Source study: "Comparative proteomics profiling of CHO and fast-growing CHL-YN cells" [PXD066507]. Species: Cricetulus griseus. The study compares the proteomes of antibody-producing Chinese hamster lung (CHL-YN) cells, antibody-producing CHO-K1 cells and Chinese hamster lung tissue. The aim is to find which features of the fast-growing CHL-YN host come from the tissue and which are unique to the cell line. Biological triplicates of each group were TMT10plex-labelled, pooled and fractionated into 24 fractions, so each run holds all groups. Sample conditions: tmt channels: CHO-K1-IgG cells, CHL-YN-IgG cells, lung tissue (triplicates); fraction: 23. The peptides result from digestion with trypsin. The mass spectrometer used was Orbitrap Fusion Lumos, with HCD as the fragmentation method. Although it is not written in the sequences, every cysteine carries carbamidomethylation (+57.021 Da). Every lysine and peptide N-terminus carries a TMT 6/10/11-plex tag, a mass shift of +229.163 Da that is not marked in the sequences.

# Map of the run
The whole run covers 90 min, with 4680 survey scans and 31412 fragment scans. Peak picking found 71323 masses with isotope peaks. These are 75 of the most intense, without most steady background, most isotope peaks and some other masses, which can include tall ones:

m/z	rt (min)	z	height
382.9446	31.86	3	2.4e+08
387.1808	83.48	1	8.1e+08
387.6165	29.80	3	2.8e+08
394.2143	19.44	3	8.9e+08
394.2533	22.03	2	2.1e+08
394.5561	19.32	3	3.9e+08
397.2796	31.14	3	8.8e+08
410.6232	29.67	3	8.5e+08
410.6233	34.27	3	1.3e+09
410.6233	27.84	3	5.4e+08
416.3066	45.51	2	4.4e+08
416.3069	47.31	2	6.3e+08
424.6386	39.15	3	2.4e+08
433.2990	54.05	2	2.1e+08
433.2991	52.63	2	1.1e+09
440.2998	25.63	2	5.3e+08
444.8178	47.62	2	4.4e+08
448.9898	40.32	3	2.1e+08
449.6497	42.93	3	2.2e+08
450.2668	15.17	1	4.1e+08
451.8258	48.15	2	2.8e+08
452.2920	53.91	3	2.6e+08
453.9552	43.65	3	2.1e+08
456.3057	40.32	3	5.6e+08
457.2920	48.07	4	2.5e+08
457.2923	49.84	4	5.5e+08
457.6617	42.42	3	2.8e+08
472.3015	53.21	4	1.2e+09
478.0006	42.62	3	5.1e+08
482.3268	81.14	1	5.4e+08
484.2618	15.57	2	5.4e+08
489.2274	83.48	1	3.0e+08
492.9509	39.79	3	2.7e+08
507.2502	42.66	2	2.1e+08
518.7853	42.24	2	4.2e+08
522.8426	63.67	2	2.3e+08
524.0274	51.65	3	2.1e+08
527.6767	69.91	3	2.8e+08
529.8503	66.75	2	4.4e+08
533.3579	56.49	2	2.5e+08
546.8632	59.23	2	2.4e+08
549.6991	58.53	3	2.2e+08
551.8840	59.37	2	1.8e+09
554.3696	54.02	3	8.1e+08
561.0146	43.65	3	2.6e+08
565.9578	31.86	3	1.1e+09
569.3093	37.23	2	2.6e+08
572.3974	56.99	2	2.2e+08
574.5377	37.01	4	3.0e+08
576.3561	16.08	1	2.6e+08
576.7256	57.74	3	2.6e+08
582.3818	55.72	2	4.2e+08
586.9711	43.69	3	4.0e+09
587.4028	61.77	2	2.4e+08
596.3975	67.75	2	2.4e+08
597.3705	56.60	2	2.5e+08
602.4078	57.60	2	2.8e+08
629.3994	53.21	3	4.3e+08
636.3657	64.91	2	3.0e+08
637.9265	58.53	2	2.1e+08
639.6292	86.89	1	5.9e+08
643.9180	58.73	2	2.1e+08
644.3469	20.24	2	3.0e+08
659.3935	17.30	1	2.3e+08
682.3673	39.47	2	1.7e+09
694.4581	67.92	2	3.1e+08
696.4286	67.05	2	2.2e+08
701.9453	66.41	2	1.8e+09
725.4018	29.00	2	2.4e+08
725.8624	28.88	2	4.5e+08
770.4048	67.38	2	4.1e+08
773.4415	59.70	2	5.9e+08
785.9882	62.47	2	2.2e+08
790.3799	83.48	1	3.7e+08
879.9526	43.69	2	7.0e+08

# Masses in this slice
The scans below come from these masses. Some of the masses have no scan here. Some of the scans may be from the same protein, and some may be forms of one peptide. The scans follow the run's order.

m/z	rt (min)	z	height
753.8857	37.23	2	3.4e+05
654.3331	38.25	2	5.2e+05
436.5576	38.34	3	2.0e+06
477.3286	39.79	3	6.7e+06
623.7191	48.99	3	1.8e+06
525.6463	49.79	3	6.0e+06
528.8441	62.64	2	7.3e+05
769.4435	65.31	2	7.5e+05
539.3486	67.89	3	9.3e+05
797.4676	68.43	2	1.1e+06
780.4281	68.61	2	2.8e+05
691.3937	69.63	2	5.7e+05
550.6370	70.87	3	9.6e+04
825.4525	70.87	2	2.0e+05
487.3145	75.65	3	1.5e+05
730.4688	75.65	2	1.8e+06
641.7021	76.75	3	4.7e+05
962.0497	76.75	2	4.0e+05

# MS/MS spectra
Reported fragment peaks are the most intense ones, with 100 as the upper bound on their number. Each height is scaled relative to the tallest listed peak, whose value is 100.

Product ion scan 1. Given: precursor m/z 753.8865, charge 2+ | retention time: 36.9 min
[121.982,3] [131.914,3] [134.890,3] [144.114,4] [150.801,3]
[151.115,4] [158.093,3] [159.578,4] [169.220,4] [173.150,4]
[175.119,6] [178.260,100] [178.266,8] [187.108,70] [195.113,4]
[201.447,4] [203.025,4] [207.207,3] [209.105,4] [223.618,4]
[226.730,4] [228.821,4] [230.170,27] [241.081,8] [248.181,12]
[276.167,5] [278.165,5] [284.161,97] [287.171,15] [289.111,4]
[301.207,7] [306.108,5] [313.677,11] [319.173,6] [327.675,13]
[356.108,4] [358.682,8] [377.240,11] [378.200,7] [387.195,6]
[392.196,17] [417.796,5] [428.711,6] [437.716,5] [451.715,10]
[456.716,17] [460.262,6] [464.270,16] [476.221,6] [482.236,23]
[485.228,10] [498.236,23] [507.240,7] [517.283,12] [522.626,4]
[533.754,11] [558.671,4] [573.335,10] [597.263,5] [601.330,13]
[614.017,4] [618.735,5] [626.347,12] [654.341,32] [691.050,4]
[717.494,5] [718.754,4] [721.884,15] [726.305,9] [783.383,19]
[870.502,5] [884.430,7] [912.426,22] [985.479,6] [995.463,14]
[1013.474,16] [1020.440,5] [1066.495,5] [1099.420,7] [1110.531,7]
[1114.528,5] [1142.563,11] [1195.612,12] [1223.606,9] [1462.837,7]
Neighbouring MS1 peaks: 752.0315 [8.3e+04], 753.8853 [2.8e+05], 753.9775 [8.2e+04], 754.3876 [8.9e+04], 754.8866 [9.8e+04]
Sequences that fit:
  TEGHEETPLPPA - near certain
From: Microtubule-associated protein 6 isoform X3 (Map6, A0A9J7FQ74)
Labelled peaks: 284.161 y3 | 187.108 y2 | 654.341 b4 | 230.170 cleaved tag | 498.236 b7-H2O++ | 912.426 b6 | 783.383 b5 | 456.716 b6++ | 1013.474 b7 | 995.463 b7-H2O | 517.283 b3 | 626.347 a4 | 1195.612 a9 | 1223.606 b9 | 884.430 a6 | 1110.531 b8 | 507.240 b7++ | 460.262 b2 | 985.479 a7

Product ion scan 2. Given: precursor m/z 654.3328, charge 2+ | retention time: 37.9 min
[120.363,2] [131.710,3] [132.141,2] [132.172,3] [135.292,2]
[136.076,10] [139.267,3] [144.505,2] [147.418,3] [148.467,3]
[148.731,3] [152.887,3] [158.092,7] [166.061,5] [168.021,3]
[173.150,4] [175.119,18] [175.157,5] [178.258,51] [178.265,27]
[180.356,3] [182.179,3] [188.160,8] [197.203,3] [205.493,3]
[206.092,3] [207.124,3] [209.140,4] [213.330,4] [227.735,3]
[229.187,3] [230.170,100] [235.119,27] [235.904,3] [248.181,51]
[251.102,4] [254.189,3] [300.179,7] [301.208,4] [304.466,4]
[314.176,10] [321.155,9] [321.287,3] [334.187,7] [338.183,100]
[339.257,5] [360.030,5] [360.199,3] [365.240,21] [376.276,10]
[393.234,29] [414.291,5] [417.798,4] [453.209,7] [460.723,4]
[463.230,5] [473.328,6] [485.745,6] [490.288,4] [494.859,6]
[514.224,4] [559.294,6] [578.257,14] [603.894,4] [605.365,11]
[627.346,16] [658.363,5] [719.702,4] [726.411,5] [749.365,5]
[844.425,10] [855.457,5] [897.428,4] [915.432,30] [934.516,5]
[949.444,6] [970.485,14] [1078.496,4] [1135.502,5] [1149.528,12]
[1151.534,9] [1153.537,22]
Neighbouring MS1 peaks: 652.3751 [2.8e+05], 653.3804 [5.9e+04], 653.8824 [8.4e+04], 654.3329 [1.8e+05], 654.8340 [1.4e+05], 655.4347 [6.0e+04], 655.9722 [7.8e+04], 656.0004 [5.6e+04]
Sequences that fit:
  YPHVEDYR - near certain
From: Proteasome activator complex subunit 3 (Psme3, G3HLZ2)
Labelled peaks: 230.170 cleaved tag | 338.183 y2 | 915.432 y7 | 393.234 b1 | 365.240 a1 | 175.119 y1 | 627.346 b3 | 578.257 PHVED internal | 970.485 b6 | 136.076 imm Y | 321.155 y2-NH3 | 334.187 PHV internal | 158.092 y1-NH3 | 453.209 y3 | 485.745 b6++ | 726.411 b4 | 855.457 b5 | 463.230 PHVE internal | 897.428 y7-H2O | 490.288 b2

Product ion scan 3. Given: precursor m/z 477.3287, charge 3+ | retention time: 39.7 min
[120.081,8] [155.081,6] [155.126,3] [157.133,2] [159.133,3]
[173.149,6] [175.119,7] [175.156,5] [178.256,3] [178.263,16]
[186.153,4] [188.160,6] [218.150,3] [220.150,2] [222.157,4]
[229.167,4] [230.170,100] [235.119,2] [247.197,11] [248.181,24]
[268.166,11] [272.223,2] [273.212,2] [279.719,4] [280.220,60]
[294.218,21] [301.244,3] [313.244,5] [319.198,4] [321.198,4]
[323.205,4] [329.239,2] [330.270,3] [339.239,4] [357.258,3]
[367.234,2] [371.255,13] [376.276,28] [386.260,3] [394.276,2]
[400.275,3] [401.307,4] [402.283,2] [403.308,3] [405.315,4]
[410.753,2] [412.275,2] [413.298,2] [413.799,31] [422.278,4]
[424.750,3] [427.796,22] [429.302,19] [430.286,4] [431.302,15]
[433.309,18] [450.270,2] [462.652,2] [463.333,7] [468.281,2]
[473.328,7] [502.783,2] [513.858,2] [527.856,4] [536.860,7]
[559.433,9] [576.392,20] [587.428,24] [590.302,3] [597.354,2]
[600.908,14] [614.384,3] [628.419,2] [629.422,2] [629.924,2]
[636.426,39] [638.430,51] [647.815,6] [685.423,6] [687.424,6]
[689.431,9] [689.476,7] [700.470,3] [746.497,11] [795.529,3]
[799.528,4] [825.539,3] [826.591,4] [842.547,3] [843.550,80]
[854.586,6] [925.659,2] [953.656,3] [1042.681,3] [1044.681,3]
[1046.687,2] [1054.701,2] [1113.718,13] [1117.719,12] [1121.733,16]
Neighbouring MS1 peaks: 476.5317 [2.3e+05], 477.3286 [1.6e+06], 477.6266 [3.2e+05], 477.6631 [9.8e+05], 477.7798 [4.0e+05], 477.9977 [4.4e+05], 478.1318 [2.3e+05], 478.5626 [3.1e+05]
Sequences that fit:
  KPGLVTK - near certain
From: 10-formyltetrahydrofolate dehydrogenase (Aldh1l2, A0A9J7J4M4)
Labelled peaks: 230.170 cleaved tag | 843.550 y6 | 376.276 y1 | 587.428 b1 | 427.796 b4++ | 294.218 b1++ | 576.392 y3 | 371.255 b3++ | 746.497 y5 | 268.166 PGL internal | 559.433 a1 | 689.476 y4 | 854.586 b4 | 527.856 b6++ | 422.278 y6++ | 826.591 a4 | 953.656 b5 | 825.539 y6-H2O | 1054.701 b6 | 367.234 PGLV internal | 468.281 PGLVT internal | 925.659 a5

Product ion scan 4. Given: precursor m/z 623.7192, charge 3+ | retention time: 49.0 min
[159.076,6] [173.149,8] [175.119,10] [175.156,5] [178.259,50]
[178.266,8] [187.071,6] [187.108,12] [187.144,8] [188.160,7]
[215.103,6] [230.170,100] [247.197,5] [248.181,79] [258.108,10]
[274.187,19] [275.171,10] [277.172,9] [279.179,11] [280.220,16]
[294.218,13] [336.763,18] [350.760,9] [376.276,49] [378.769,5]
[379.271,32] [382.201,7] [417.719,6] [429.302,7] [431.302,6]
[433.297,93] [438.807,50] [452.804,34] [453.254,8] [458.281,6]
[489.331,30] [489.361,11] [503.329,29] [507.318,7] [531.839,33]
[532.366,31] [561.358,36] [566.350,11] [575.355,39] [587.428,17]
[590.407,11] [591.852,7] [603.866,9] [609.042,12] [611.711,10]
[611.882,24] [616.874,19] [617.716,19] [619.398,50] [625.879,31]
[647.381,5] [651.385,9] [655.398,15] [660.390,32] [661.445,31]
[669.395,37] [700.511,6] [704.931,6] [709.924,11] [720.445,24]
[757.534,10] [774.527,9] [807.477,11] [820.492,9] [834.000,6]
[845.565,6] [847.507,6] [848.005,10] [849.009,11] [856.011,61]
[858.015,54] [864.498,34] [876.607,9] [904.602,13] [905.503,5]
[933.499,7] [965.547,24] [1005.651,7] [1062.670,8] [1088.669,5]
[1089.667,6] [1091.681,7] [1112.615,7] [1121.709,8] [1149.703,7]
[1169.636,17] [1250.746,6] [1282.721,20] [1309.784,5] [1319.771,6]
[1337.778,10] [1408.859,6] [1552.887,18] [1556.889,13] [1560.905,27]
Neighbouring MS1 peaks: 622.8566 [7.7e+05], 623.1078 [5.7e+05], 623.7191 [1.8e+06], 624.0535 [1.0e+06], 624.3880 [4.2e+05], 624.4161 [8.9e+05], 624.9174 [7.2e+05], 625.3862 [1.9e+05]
Sequences that fit:
  KLGFTGSTSVGK - near certain
From: 10-formyltetrahydrofolate dehydrogenase (Aldh1l2, A0A9J7J4M4)
Labelled peaks: 230.170 cleaved tag | 433.297 y2 | 619.398 y4 | 376.276 y1 | 575.355 b7++ | 669.395 b9++ | 452.804 b4++ | 864.498 y7 | 531.839 b6++ | 379.271 b3++ | 660.390 b9-H2O++ | 625.879 b8++ | 532.366 y3 | 503.329 b5++ | 720.445 y5 | 965.547 y8 | 1282.721 y11 | 616.874 b8-H2O++ | 617.716 p-H2O+++ | 1169.636 y10 | 587.428 b1 | 294.218 b1++ | 904.602 b4 | 187.108 SV internal | 807.477 y6 | 566.350 b7-H2O++ | 709.924 b10-H2O++ | 1337.778 b9 | 757.534 b3 | 876.607 a4 | 350.760 b2++ | 1062.670 b6 | 1121.709 a7 | 1112.615 y9 | 1005.651 b5 | 1149.703 b7 | 700.511 b2 | 159.076 TG internal | 1250.746 b8 | 1319.771 b9-H2O | 1309.784 a9

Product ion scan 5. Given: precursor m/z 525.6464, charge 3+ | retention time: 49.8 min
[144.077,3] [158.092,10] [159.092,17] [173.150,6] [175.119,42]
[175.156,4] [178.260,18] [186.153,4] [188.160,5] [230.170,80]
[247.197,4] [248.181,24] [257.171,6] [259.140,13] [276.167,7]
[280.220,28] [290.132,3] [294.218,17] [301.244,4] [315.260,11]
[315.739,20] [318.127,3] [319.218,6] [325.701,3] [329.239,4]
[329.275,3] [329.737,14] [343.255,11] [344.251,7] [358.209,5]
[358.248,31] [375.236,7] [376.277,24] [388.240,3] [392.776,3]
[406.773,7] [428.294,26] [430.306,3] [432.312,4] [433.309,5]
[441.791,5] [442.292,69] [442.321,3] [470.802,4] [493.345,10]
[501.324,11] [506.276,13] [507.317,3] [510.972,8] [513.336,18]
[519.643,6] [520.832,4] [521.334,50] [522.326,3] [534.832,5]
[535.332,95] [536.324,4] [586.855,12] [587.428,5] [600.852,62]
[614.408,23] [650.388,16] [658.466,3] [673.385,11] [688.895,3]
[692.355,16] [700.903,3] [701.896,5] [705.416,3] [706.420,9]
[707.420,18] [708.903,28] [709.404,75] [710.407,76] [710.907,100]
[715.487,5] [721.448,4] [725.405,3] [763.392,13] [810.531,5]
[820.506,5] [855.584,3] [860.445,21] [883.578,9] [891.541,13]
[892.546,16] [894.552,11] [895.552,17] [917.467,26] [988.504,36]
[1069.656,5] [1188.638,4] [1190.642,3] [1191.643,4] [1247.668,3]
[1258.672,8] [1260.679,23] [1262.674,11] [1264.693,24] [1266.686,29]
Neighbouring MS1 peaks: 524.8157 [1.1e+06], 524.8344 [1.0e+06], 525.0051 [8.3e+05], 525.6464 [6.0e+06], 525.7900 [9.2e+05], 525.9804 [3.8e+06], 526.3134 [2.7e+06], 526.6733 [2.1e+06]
Sequences that fit:
  KAGPAWMVTR - near certain
From: Microtubule-associated protein 6 isoform X3 (Map6, A0A9J7FQ74)
Labelled peaks: 535.332 b6++ | 230.170 cleaved tag | 442.292 b5++ | 600.852 b7++ | 175.119 y1 | 988.504 y9 | 358.248 b3++ | 917.467 y8 | 860.445 y7 | 159.092 imm W | 294.218 b1++ | 650.388 b8++ | 692.355 y5 | 329.737 b2++ | 259.140 y2-NH3 | 763.392 y6 | 506.276 y4 | 158.092 y1-NH3 | 883.578 b5 | 276.167 y2 | 375.236 y3 | 406.773 b4++ | 519.643 p-H2O+++ | 1069.656 b6 | 587.428 b1 | 715.487 b3 | 358.209 y3-NH3 | 700.903 b9++ | 658.466 b2 | 855.584 a5

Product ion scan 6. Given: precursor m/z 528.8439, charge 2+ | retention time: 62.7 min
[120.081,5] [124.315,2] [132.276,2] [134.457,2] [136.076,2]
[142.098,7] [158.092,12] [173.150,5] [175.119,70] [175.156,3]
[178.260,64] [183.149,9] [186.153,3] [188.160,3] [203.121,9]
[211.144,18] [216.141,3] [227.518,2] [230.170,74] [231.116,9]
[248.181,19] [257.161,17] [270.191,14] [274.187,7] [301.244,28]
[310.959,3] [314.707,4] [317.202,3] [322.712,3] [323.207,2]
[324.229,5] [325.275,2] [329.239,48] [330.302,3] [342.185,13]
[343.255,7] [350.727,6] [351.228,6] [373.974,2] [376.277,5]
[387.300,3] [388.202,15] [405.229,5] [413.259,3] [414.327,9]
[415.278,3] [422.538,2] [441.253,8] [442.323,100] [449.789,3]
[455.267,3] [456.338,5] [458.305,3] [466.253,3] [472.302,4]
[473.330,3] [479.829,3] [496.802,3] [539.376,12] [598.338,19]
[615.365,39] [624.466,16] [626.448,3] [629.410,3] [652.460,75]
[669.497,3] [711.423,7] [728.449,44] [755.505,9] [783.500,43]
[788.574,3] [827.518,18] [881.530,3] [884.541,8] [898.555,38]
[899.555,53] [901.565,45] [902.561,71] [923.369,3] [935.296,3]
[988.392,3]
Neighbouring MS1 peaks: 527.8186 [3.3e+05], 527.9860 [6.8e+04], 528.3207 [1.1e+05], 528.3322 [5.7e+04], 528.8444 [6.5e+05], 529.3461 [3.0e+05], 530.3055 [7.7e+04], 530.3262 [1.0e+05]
Sequences that fit:
  VLPIMVR - near certain
From: Ral GTPase-activating protein subunit alpha-1 isoform X8 (Ralgapa1, A0A9J7H1S6)
Labelled peaks: 442.323 b2 | 652.460 b4 | 230.170 cleaved tag | 175.119 y1 | 329.239 b1 | 728.449 y6 | 783.500 b5 | 615.365 y5 | 301.244 a1 | 598.338 y5-NH3 | 211.144 LP internal | 257.161 y2-NH3 | 624.466 a4 | 388.202 y3-NH3 | 342.185 PIM internal | 539.376 b3 | 158.092 y1-NH3 | 755.505 a5 | 203.121 MV-CO internal | 414.327 a2 | 231.116 MV internal | 183.149 LP-CO internal | 441.253 PIMV internal | 274.187 y2 | 711.423 y6-NH3 | 405.229 y3 | 324.229 LPI internal | 455.267 LPIM internal

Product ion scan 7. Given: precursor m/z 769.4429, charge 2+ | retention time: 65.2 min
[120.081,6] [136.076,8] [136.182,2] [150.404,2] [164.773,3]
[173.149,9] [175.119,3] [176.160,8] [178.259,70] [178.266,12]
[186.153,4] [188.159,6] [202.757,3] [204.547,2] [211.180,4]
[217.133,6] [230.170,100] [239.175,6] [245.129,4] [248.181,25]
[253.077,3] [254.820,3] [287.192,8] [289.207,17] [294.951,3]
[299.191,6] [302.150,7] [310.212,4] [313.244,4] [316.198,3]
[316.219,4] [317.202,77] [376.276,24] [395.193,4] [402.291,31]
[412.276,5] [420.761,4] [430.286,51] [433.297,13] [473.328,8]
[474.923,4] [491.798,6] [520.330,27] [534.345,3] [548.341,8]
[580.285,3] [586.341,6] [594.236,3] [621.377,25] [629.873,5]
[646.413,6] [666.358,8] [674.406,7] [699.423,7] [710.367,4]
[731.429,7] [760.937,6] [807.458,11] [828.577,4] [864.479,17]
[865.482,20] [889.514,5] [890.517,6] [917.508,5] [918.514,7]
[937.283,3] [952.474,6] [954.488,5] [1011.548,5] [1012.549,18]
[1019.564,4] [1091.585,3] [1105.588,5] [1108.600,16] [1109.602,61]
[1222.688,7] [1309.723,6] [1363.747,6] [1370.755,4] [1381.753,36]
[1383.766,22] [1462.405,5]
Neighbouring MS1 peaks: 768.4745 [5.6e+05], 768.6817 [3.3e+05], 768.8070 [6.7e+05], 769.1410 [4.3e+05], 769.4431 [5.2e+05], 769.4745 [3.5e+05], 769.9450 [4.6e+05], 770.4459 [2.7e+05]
Sequences that fit:
  SLPFGWTSGK - near certain
From: Myeloperoxidase (I79_010707, G3HJ73)
Labelled peaks: 230.170 cleaved tag | 317.202 b1 | 430.286 b2 | 402.291 a2 | 520.330 y3 | 621.377 y4 | 376.276 y1 | 864.479 y6 | 289.207 a1 | 1108.600 y8 | 433.297 y2 | 807.458 y5 | 731.429 b5 | 674.406 b4 | 302.150 PFG internal | 120.081 imm F | 646.413 a4 | 890.517 a6 isotope | 889.514 a6 | 412.276 b2-H2O | 1105.588 b8 | 917.508 b6 | 1011.548 y7

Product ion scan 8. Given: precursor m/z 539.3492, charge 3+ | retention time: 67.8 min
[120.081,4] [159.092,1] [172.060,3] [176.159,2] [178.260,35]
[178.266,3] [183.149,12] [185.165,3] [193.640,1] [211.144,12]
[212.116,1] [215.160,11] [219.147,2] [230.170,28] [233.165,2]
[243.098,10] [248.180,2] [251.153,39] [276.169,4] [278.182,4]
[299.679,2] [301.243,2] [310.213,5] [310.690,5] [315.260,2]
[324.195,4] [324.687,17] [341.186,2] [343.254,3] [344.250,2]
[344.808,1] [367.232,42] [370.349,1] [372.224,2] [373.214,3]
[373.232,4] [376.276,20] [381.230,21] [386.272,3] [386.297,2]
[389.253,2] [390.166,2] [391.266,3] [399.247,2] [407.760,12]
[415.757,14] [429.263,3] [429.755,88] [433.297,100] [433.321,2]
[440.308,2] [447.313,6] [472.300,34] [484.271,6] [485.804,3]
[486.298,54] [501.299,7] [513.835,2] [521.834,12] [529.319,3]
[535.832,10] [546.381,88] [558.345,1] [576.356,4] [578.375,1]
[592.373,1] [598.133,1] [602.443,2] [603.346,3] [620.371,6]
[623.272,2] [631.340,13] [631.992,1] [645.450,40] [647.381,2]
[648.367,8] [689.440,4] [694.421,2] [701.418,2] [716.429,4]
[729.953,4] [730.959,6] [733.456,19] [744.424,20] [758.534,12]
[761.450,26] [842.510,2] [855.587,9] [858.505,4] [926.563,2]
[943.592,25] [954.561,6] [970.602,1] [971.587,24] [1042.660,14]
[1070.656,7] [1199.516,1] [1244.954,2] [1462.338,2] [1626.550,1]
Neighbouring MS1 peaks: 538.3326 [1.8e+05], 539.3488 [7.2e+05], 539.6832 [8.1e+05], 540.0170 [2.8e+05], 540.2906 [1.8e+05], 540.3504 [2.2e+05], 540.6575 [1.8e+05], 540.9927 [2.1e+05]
Sequences that fit:
  RDFLPLVLGK - near certain
From: Myeloperoxidase (I79_010707, G3HJ73)
Labelled peaks: 433.297 y2 | 546.381 y3 | 429.755 b5++ | 486.298 b6++ | 645.450 y4 | 251.153 b2++ | 230.170 cleaved tag | 761.450 b4 | 943.592 a6 | 971.587 b6 | 381.230 b4++ | 744.424 b4-NH3 | 376.276 y1 | 733.456 a4 | 324.687 b3++ | 1042.660 a7 | 631.340 b3-NH3 | 183.149 LP-CO internal | 211.144 LP internal | 758.534 y5 | 535.832 b7++ | 855.587 y6 | 648.367 b3 | 1070.656 b7 | 501.299 b2 | 484.271 b2-NH3 | 620.371 a3 | 954.561 b6-NH3 | 310.213 PLV internal | 120.081 imm F | 858.505 b5 | 386.272 b1 | 372.224 b4-H2O++ | 193.640 b1++ | 592.373 b8++

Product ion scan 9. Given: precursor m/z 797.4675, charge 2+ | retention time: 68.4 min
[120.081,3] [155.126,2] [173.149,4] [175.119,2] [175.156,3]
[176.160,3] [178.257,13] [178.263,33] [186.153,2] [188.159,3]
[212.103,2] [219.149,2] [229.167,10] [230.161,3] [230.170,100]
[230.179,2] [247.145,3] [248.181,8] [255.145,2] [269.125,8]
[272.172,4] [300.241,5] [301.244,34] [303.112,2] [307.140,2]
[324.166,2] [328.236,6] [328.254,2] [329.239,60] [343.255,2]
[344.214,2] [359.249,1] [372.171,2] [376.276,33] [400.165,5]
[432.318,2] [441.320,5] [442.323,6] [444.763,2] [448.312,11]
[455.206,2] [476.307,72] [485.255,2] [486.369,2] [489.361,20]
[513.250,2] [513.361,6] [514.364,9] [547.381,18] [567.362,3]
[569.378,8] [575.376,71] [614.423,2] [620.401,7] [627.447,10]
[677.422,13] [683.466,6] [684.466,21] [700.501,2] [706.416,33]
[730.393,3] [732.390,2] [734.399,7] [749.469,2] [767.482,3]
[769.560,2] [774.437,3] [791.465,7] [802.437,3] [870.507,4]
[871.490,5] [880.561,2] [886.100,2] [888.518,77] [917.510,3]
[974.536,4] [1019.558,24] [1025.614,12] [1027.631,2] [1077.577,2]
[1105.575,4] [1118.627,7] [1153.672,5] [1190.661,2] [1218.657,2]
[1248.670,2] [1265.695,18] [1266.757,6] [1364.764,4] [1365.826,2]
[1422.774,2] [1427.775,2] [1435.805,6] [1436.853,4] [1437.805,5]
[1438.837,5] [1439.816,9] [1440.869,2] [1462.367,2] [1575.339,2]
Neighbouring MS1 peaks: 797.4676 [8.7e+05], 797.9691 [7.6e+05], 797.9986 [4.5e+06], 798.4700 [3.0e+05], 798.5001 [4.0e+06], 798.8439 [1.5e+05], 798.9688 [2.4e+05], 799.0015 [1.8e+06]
Sequences that fit:
  VFVMPNGMLK - near certain
From: Proteasome activator complex subunit 3 (Psme3, G3HLZ2)
Labelled peaks: 230.170 cleaved tag | 888.518 y6 | 476.307 b2 | 575.376 b3 | 329.239 b1 | 301.244 a1 | 376.276 y1 | 706.416 b4 | 1019.558 y7 | 489.361 y2 | 547.381 a3 | 1265.695 y9 | 677.422 y4 | 448.312 a2 | 269.125 PNG internal | 620.401 y3 | 1118.627 y8 | 791.465 y5 | 871.490 y6-NH3 | 400.165 MPNG internal | 974.536 b7 | 1105.575 b8 | 917.510 b6 | 120.081 imm F | 774.437 y5-NH3 | 247.145 FV internal | 1248.670 y9-NH3 | 212.103 PN internal | 303.112 NGM internal | 513.250 PNGML internal | 1218.657 b9 | 219.149 FV-CO internal | 1077.577 a8 | 444.763 y6++ | 1190.661 a9 | 359.249 y1-NH3

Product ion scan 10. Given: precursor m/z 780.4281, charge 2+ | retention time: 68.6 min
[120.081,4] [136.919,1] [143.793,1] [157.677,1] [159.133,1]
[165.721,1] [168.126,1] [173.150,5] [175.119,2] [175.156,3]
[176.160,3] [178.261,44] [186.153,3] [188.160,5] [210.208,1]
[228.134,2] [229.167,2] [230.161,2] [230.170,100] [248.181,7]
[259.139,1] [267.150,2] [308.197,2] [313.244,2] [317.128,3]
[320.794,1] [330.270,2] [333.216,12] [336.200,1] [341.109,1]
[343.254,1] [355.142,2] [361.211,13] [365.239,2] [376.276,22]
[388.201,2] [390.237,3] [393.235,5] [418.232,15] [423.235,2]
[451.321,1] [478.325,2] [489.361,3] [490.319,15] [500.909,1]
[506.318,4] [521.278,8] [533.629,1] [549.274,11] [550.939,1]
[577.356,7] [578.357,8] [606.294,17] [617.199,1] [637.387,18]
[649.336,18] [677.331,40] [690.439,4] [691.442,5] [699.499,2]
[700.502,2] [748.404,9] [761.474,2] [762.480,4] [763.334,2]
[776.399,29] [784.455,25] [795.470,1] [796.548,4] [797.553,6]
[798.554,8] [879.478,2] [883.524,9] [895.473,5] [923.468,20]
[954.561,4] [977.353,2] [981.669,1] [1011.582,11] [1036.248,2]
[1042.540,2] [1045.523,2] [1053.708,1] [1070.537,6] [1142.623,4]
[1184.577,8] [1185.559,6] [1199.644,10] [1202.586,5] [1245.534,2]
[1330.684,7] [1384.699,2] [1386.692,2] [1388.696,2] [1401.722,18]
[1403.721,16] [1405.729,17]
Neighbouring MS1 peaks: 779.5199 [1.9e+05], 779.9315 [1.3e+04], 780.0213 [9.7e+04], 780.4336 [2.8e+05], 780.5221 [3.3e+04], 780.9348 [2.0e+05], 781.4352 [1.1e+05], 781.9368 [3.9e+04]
Sequences that fit:
  MGMGAVFFNK - near certain
From: 10-formyltetrahydrofolate dehydrogenase (Aldh1l2, A0A9J7J4M4)
Labelled peaks: 230.170 cleaved tag | 677.331 b5 | 776.399 b6 | 784.455 y4 | 376.276 y1 | 923.468 b7 | 649.336 a5 | 637.387 y3 | 606.294 b4 | 490.319 y2 | 418.232 b2 | 361.211 b1 | 333.216 a1 | 1011.582 y7 | 549.274 b3 | 1199.644 y9 | 883.524 y5 | 748.404 a6 | 521.278 a3 | 1184.577 b9 | 1070.537 b8 | 895.473 a7 | 954.561 y6 | 120.081 imm F | 1142.623 y8 | 317.128 GMGA internal | 390.237 a2 | 1042.540 a8 | 228.134 GAV internal
Probable co-eluting peptide: YLAIAPPIIK [z=2] - 489.361 y2 | 506.318 b2 | 577.356 b3 | 690.439 b4 | 699.499 y4 | 761.474 b5 | 796.548 y5

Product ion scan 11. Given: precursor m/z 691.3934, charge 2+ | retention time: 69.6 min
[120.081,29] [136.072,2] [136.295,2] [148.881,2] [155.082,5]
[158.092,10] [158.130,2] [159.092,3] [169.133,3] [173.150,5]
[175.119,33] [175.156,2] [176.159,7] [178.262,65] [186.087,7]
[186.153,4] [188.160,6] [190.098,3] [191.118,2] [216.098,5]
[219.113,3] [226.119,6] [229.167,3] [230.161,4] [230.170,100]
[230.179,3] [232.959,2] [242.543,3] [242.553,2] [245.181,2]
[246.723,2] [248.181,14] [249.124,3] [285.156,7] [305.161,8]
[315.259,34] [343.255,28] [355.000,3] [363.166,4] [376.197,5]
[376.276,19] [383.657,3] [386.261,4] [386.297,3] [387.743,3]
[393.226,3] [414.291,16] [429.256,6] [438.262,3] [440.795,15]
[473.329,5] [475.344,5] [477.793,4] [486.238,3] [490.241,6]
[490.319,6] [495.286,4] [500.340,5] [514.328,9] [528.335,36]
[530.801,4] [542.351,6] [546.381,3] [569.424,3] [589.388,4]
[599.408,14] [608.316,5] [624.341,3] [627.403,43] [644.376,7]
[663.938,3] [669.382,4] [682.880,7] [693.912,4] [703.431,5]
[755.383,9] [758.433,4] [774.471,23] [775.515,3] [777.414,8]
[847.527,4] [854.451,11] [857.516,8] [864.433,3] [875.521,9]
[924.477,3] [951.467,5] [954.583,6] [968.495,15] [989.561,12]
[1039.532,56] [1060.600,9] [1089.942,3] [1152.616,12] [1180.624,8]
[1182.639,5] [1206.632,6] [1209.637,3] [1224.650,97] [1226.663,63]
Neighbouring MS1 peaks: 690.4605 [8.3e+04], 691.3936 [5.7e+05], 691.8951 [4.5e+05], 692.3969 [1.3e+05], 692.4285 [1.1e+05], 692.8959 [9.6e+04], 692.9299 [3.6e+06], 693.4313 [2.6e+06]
Sequences that fit:
  IANVFTNAFR - near certain
From: a variant or close relative of Myeloperoxidase (I79_010707, G3HJ73)
Labelled peaks: 230.170 cleaved tag | 1039.532 y9 | 627.403 b4 | 528.335 b3 | 315.259 a1 | 175.119 y1 | 120.081 imm F | 343.255 b1 | 774.471 b5 | 414.291 b2 | 968.495 y8 | 599.408 a4 | 989.561 b7 | 854.451 y7 | 158.092 y1-NH3 | 1060.600 b8 | 755.383 y6 | 875.521 b6 | 305.161 y2-NH3 | 857.516 b6-H2O | 682.880 p-NH3++ | 285.156 ANV internal | 490.241 y4-NH3 | 951.467 y8-NH3 | 608.316 y5 | 500.340 a3 | 376.197 y3-NH3 | 847.527 a6 | 363.166 FTN internal | 386.297 a2 | 393.226 y3

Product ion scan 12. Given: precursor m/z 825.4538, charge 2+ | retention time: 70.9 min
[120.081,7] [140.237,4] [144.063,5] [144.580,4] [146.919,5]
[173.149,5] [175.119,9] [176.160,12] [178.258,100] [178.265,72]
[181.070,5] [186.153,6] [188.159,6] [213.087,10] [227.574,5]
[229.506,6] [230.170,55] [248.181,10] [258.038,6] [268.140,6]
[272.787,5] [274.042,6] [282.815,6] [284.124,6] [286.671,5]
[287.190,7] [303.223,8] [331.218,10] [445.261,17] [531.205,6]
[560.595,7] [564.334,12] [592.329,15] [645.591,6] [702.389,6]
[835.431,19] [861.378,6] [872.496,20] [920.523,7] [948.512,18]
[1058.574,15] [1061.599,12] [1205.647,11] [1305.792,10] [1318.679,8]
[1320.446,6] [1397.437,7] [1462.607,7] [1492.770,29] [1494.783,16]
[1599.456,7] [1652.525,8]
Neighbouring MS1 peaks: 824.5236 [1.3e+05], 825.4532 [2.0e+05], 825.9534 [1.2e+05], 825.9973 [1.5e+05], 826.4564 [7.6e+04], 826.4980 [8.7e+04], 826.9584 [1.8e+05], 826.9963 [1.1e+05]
Sequences that fit:
  TNFWGLLATNQR - near certain
From: Myeloperoxidase (I79_010707, G3HJ73)
Labelled peaks: 230.170 cleaved tag | 872.496 y8 | 835.431 b5 | 948.512 b6 | 445.261 b2 | 1058.574 y9 | 592.329 b3 | 564.334 a3 | 1061.599 b7 | 1205.647 y10 | 331.218 b1 | 175.119 y1 | 303.223 a1 | 920.523 a6 | 120.081 imm F | 702.389 y6

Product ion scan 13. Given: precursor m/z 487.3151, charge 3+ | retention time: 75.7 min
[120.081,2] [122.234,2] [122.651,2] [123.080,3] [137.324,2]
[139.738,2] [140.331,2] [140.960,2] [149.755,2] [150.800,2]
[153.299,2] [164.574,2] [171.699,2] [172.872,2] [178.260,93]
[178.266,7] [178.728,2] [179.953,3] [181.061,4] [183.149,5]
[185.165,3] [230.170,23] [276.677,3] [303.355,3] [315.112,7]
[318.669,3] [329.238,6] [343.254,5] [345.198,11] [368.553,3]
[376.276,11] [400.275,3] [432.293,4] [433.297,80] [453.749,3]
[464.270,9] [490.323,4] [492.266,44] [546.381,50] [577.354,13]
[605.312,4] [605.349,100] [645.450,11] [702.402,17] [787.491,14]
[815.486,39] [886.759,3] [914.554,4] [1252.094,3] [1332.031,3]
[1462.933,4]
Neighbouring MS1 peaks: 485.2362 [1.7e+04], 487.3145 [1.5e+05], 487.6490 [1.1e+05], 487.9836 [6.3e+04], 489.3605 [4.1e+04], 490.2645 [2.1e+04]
Relative to scan 8, the neutral mass is about 156.10 Da lighter. Shared peaks include that scan's y1, y2, y3 and y4. Moved by the same mass: scan 8's b2 to 345.198 (b1 here), b3 to 492.266 (b2 here), b4 to 605.349 (b3 here), b5 to 702.402 (b4 here), b6 to 815.486 (b5 here).
Sequences that fit:
  DFLPLVLGK - near certain
From: Myeloperoxidase (I79_010707, G3HJ73)
Labelled peaks: 605.349 b3 | 433.297 y2 | 546.381 y3 | 492.266 b2 | 815.486 b5 | 230.170 cleaved tag | 702.402 b4 | 787.491 a5 | 577.354 a3 | 345.198 b1 | 645.450 y4 | 376.276 y1 | 464.270 a2 | 914.554 b6 | 120.081 imm F

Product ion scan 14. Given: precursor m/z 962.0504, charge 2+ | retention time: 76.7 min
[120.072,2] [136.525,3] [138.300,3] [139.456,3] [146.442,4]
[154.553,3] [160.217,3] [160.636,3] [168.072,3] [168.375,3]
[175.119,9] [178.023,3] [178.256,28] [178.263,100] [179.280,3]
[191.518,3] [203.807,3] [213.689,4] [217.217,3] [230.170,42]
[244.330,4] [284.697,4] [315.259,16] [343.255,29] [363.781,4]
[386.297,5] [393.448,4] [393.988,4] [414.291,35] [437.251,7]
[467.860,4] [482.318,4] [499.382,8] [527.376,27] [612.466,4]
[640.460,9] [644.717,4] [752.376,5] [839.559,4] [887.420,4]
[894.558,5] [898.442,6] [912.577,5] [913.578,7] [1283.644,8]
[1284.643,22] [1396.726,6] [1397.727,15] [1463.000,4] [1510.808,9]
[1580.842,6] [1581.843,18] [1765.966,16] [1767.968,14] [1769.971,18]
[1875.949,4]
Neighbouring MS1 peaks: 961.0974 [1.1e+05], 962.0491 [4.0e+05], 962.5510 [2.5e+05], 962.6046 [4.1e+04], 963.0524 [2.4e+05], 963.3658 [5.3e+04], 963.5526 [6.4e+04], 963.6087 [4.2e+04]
Sequences that fit:
  LALIGQSLFGQEVYR - near certain
From: 10-formyltetrahydrofolate dehydrogenase (Aldh1l2, A0A9J7J4M4)
Labelled peaks: 230.170 cleaved tag | 414.291 b2 | 343.255 b1 | 527.376 b3 | 315.259 a1 | 175.119 y1 | 640.460 b4 | 1283.644 y11 | 499.382 a3 | 437.251 y3 | 1396.726 y12 | 1580.842 y14 | 898.442 y7 | 894.558 b7-H2O | 912.577 b7 | 386.297 a2 | 612.466 a4

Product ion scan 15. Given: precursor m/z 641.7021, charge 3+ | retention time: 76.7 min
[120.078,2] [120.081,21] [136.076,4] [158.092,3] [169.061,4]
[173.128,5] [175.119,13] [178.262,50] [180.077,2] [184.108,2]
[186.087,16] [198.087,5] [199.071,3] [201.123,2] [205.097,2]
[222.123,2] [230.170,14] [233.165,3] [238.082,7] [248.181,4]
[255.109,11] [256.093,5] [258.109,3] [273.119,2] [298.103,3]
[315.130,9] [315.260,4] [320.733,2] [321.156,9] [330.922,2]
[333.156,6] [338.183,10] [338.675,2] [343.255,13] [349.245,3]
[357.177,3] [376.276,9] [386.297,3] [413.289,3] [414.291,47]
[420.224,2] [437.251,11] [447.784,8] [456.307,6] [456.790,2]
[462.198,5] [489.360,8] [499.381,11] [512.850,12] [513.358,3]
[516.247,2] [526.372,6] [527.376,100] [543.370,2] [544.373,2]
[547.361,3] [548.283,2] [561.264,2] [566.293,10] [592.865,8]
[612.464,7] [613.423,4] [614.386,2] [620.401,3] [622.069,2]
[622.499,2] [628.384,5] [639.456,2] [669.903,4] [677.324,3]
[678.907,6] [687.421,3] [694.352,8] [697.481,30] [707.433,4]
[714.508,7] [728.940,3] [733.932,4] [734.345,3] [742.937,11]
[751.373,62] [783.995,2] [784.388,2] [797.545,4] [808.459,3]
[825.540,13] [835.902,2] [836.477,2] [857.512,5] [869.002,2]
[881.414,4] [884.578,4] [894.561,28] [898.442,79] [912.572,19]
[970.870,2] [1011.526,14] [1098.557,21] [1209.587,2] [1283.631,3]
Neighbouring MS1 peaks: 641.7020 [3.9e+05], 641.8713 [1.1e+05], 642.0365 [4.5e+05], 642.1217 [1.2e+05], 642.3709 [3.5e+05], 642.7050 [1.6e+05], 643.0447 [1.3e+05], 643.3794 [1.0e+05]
The same neutral mass as scan 14, at another charge and at about the same time. The peaks in common include scan 14's b1, b2, b3, b7, y1, y3, y7 and y11.
Sequences that fit:
  LALIGQSLFGQEVYR - near certain
From: 10-formyltetrahydrofolate dehydrogenase (Aldh1l2, A0A9J7J4M4)
Labelled peaks: 527.376 b3 | 898.442 y7 | 751.373 y6 | 414.291 b2 | 697.481 b5 | 894.561 b7-H2O | 120.081 imm F | 1098.557 y9 | 912.572 b7 | 186.087 GQ internal | 230.170 cleaved tag | 1011.526 y8 | 825.540 b6 | 175.119 y1 | 343.255 b1 | 255.109 GQS-H2O internal | 437.251 y3 | 499.381 a3 | 566.293 y4 | 338.183 y2 | 315.130 GQE internal | 321.156 y2-NH3 | 694.352 y5 | 333.156 FGQ internal | 462.198 FGQE internal | 173.128 SL-CO internal | 797.545 a6 | 884.578 a7 | 315.260 a1 | 136.076 imm Y | 881.414 y7-NH3 | 158.092 y1-NH3 | 386.297 a2 | 357.177 QEV internal | 734.345 y6-NH3 | 1283.631 y11 | 258.109 QE internal | 677.324 y5-NH3 | 201.123 SL internal | 548.283 y4-H2O | 420.224 y3-NH3 | 273.119 GQS internal | 338.675 y5-H2O++ | 205.097 FG internal | 1209.587 y10-NH3

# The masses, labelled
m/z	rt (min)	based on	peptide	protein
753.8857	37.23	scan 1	TEGHEETPLPPA	Map6
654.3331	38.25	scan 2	YPHVEDYR	Psme3
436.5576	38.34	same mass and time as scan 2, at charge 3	YPHVEDYR	Psme3
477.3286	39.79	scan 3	KPGLVTK	Aldh1l2
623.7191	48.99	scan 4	KLGFTGSTSVGK	Aldh1l2
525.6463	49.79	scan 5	KAGPAWMVTR	Map6
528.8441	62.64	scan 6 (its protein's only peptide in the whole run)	VLPIMVR	Ralgapa1 (rests on one peptide)
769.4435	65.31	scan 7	SLPFGWTSGK	Myeloperoxidase (G3HJ73)
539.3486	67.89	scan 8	RDFLPLVLGK	Myeloperoxidase (G3HJ73)
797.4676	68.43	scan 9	VFVMPNGMLK	Psme3
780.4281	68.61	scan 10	MGMGAVFFNK	Aldh1l2
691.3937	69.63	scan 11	IANVFTNAFR	a variant or close relative of Myeloperoxidase (G3HJ73)
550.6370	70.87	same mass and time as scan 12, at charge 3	TNFWGLLATNQR	Myeloperoxidase (G3HJ73)
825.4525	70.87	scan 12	TNFWGLLATNQR	Myeloperoxidase (G3HJ73)
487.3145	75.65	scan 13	DFLPLVLGK	Myeloperoxidase (G3HJ73)
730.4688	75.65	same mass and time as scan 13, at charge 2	DFLPLVLGK	Myeloperoxidase (G3HJ73)
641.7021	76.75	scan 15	LALIGQSLFGQEVYR	Aldh1l2
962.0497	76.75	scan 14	LALIGQSLFGQEVYR	Aldh1l2

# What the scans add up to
- Scans 1 and 5: 2 peptides of Microtubule-associated protein 6 isoform X3 (Map6, A0A9J7FQ74). These scans cover residues 238-247 and 340-351 of its 957 residues.
- Scans 2 and 9: 2 peptides of Proteasome activator complex subunit 3 (Psme3, G3HLZ2). These scans cover residues 101-110 and 196-203 of its 254 residues.
- Scans 3, 4, 10, 14 and 15: 4 peptides of 10-formyltetrahydrofolate dehydrogenase (Aldh1l2, A0A9J7J4M4). These scans cover residues 25-39, 289-295, 666-677 and 715-724 of its 923 residues.
- Scans 7, 8, 11, 12 and 13: 5 peptides of Myeloperoxidase (I79_010707, G3HJ73) or of its close relatives.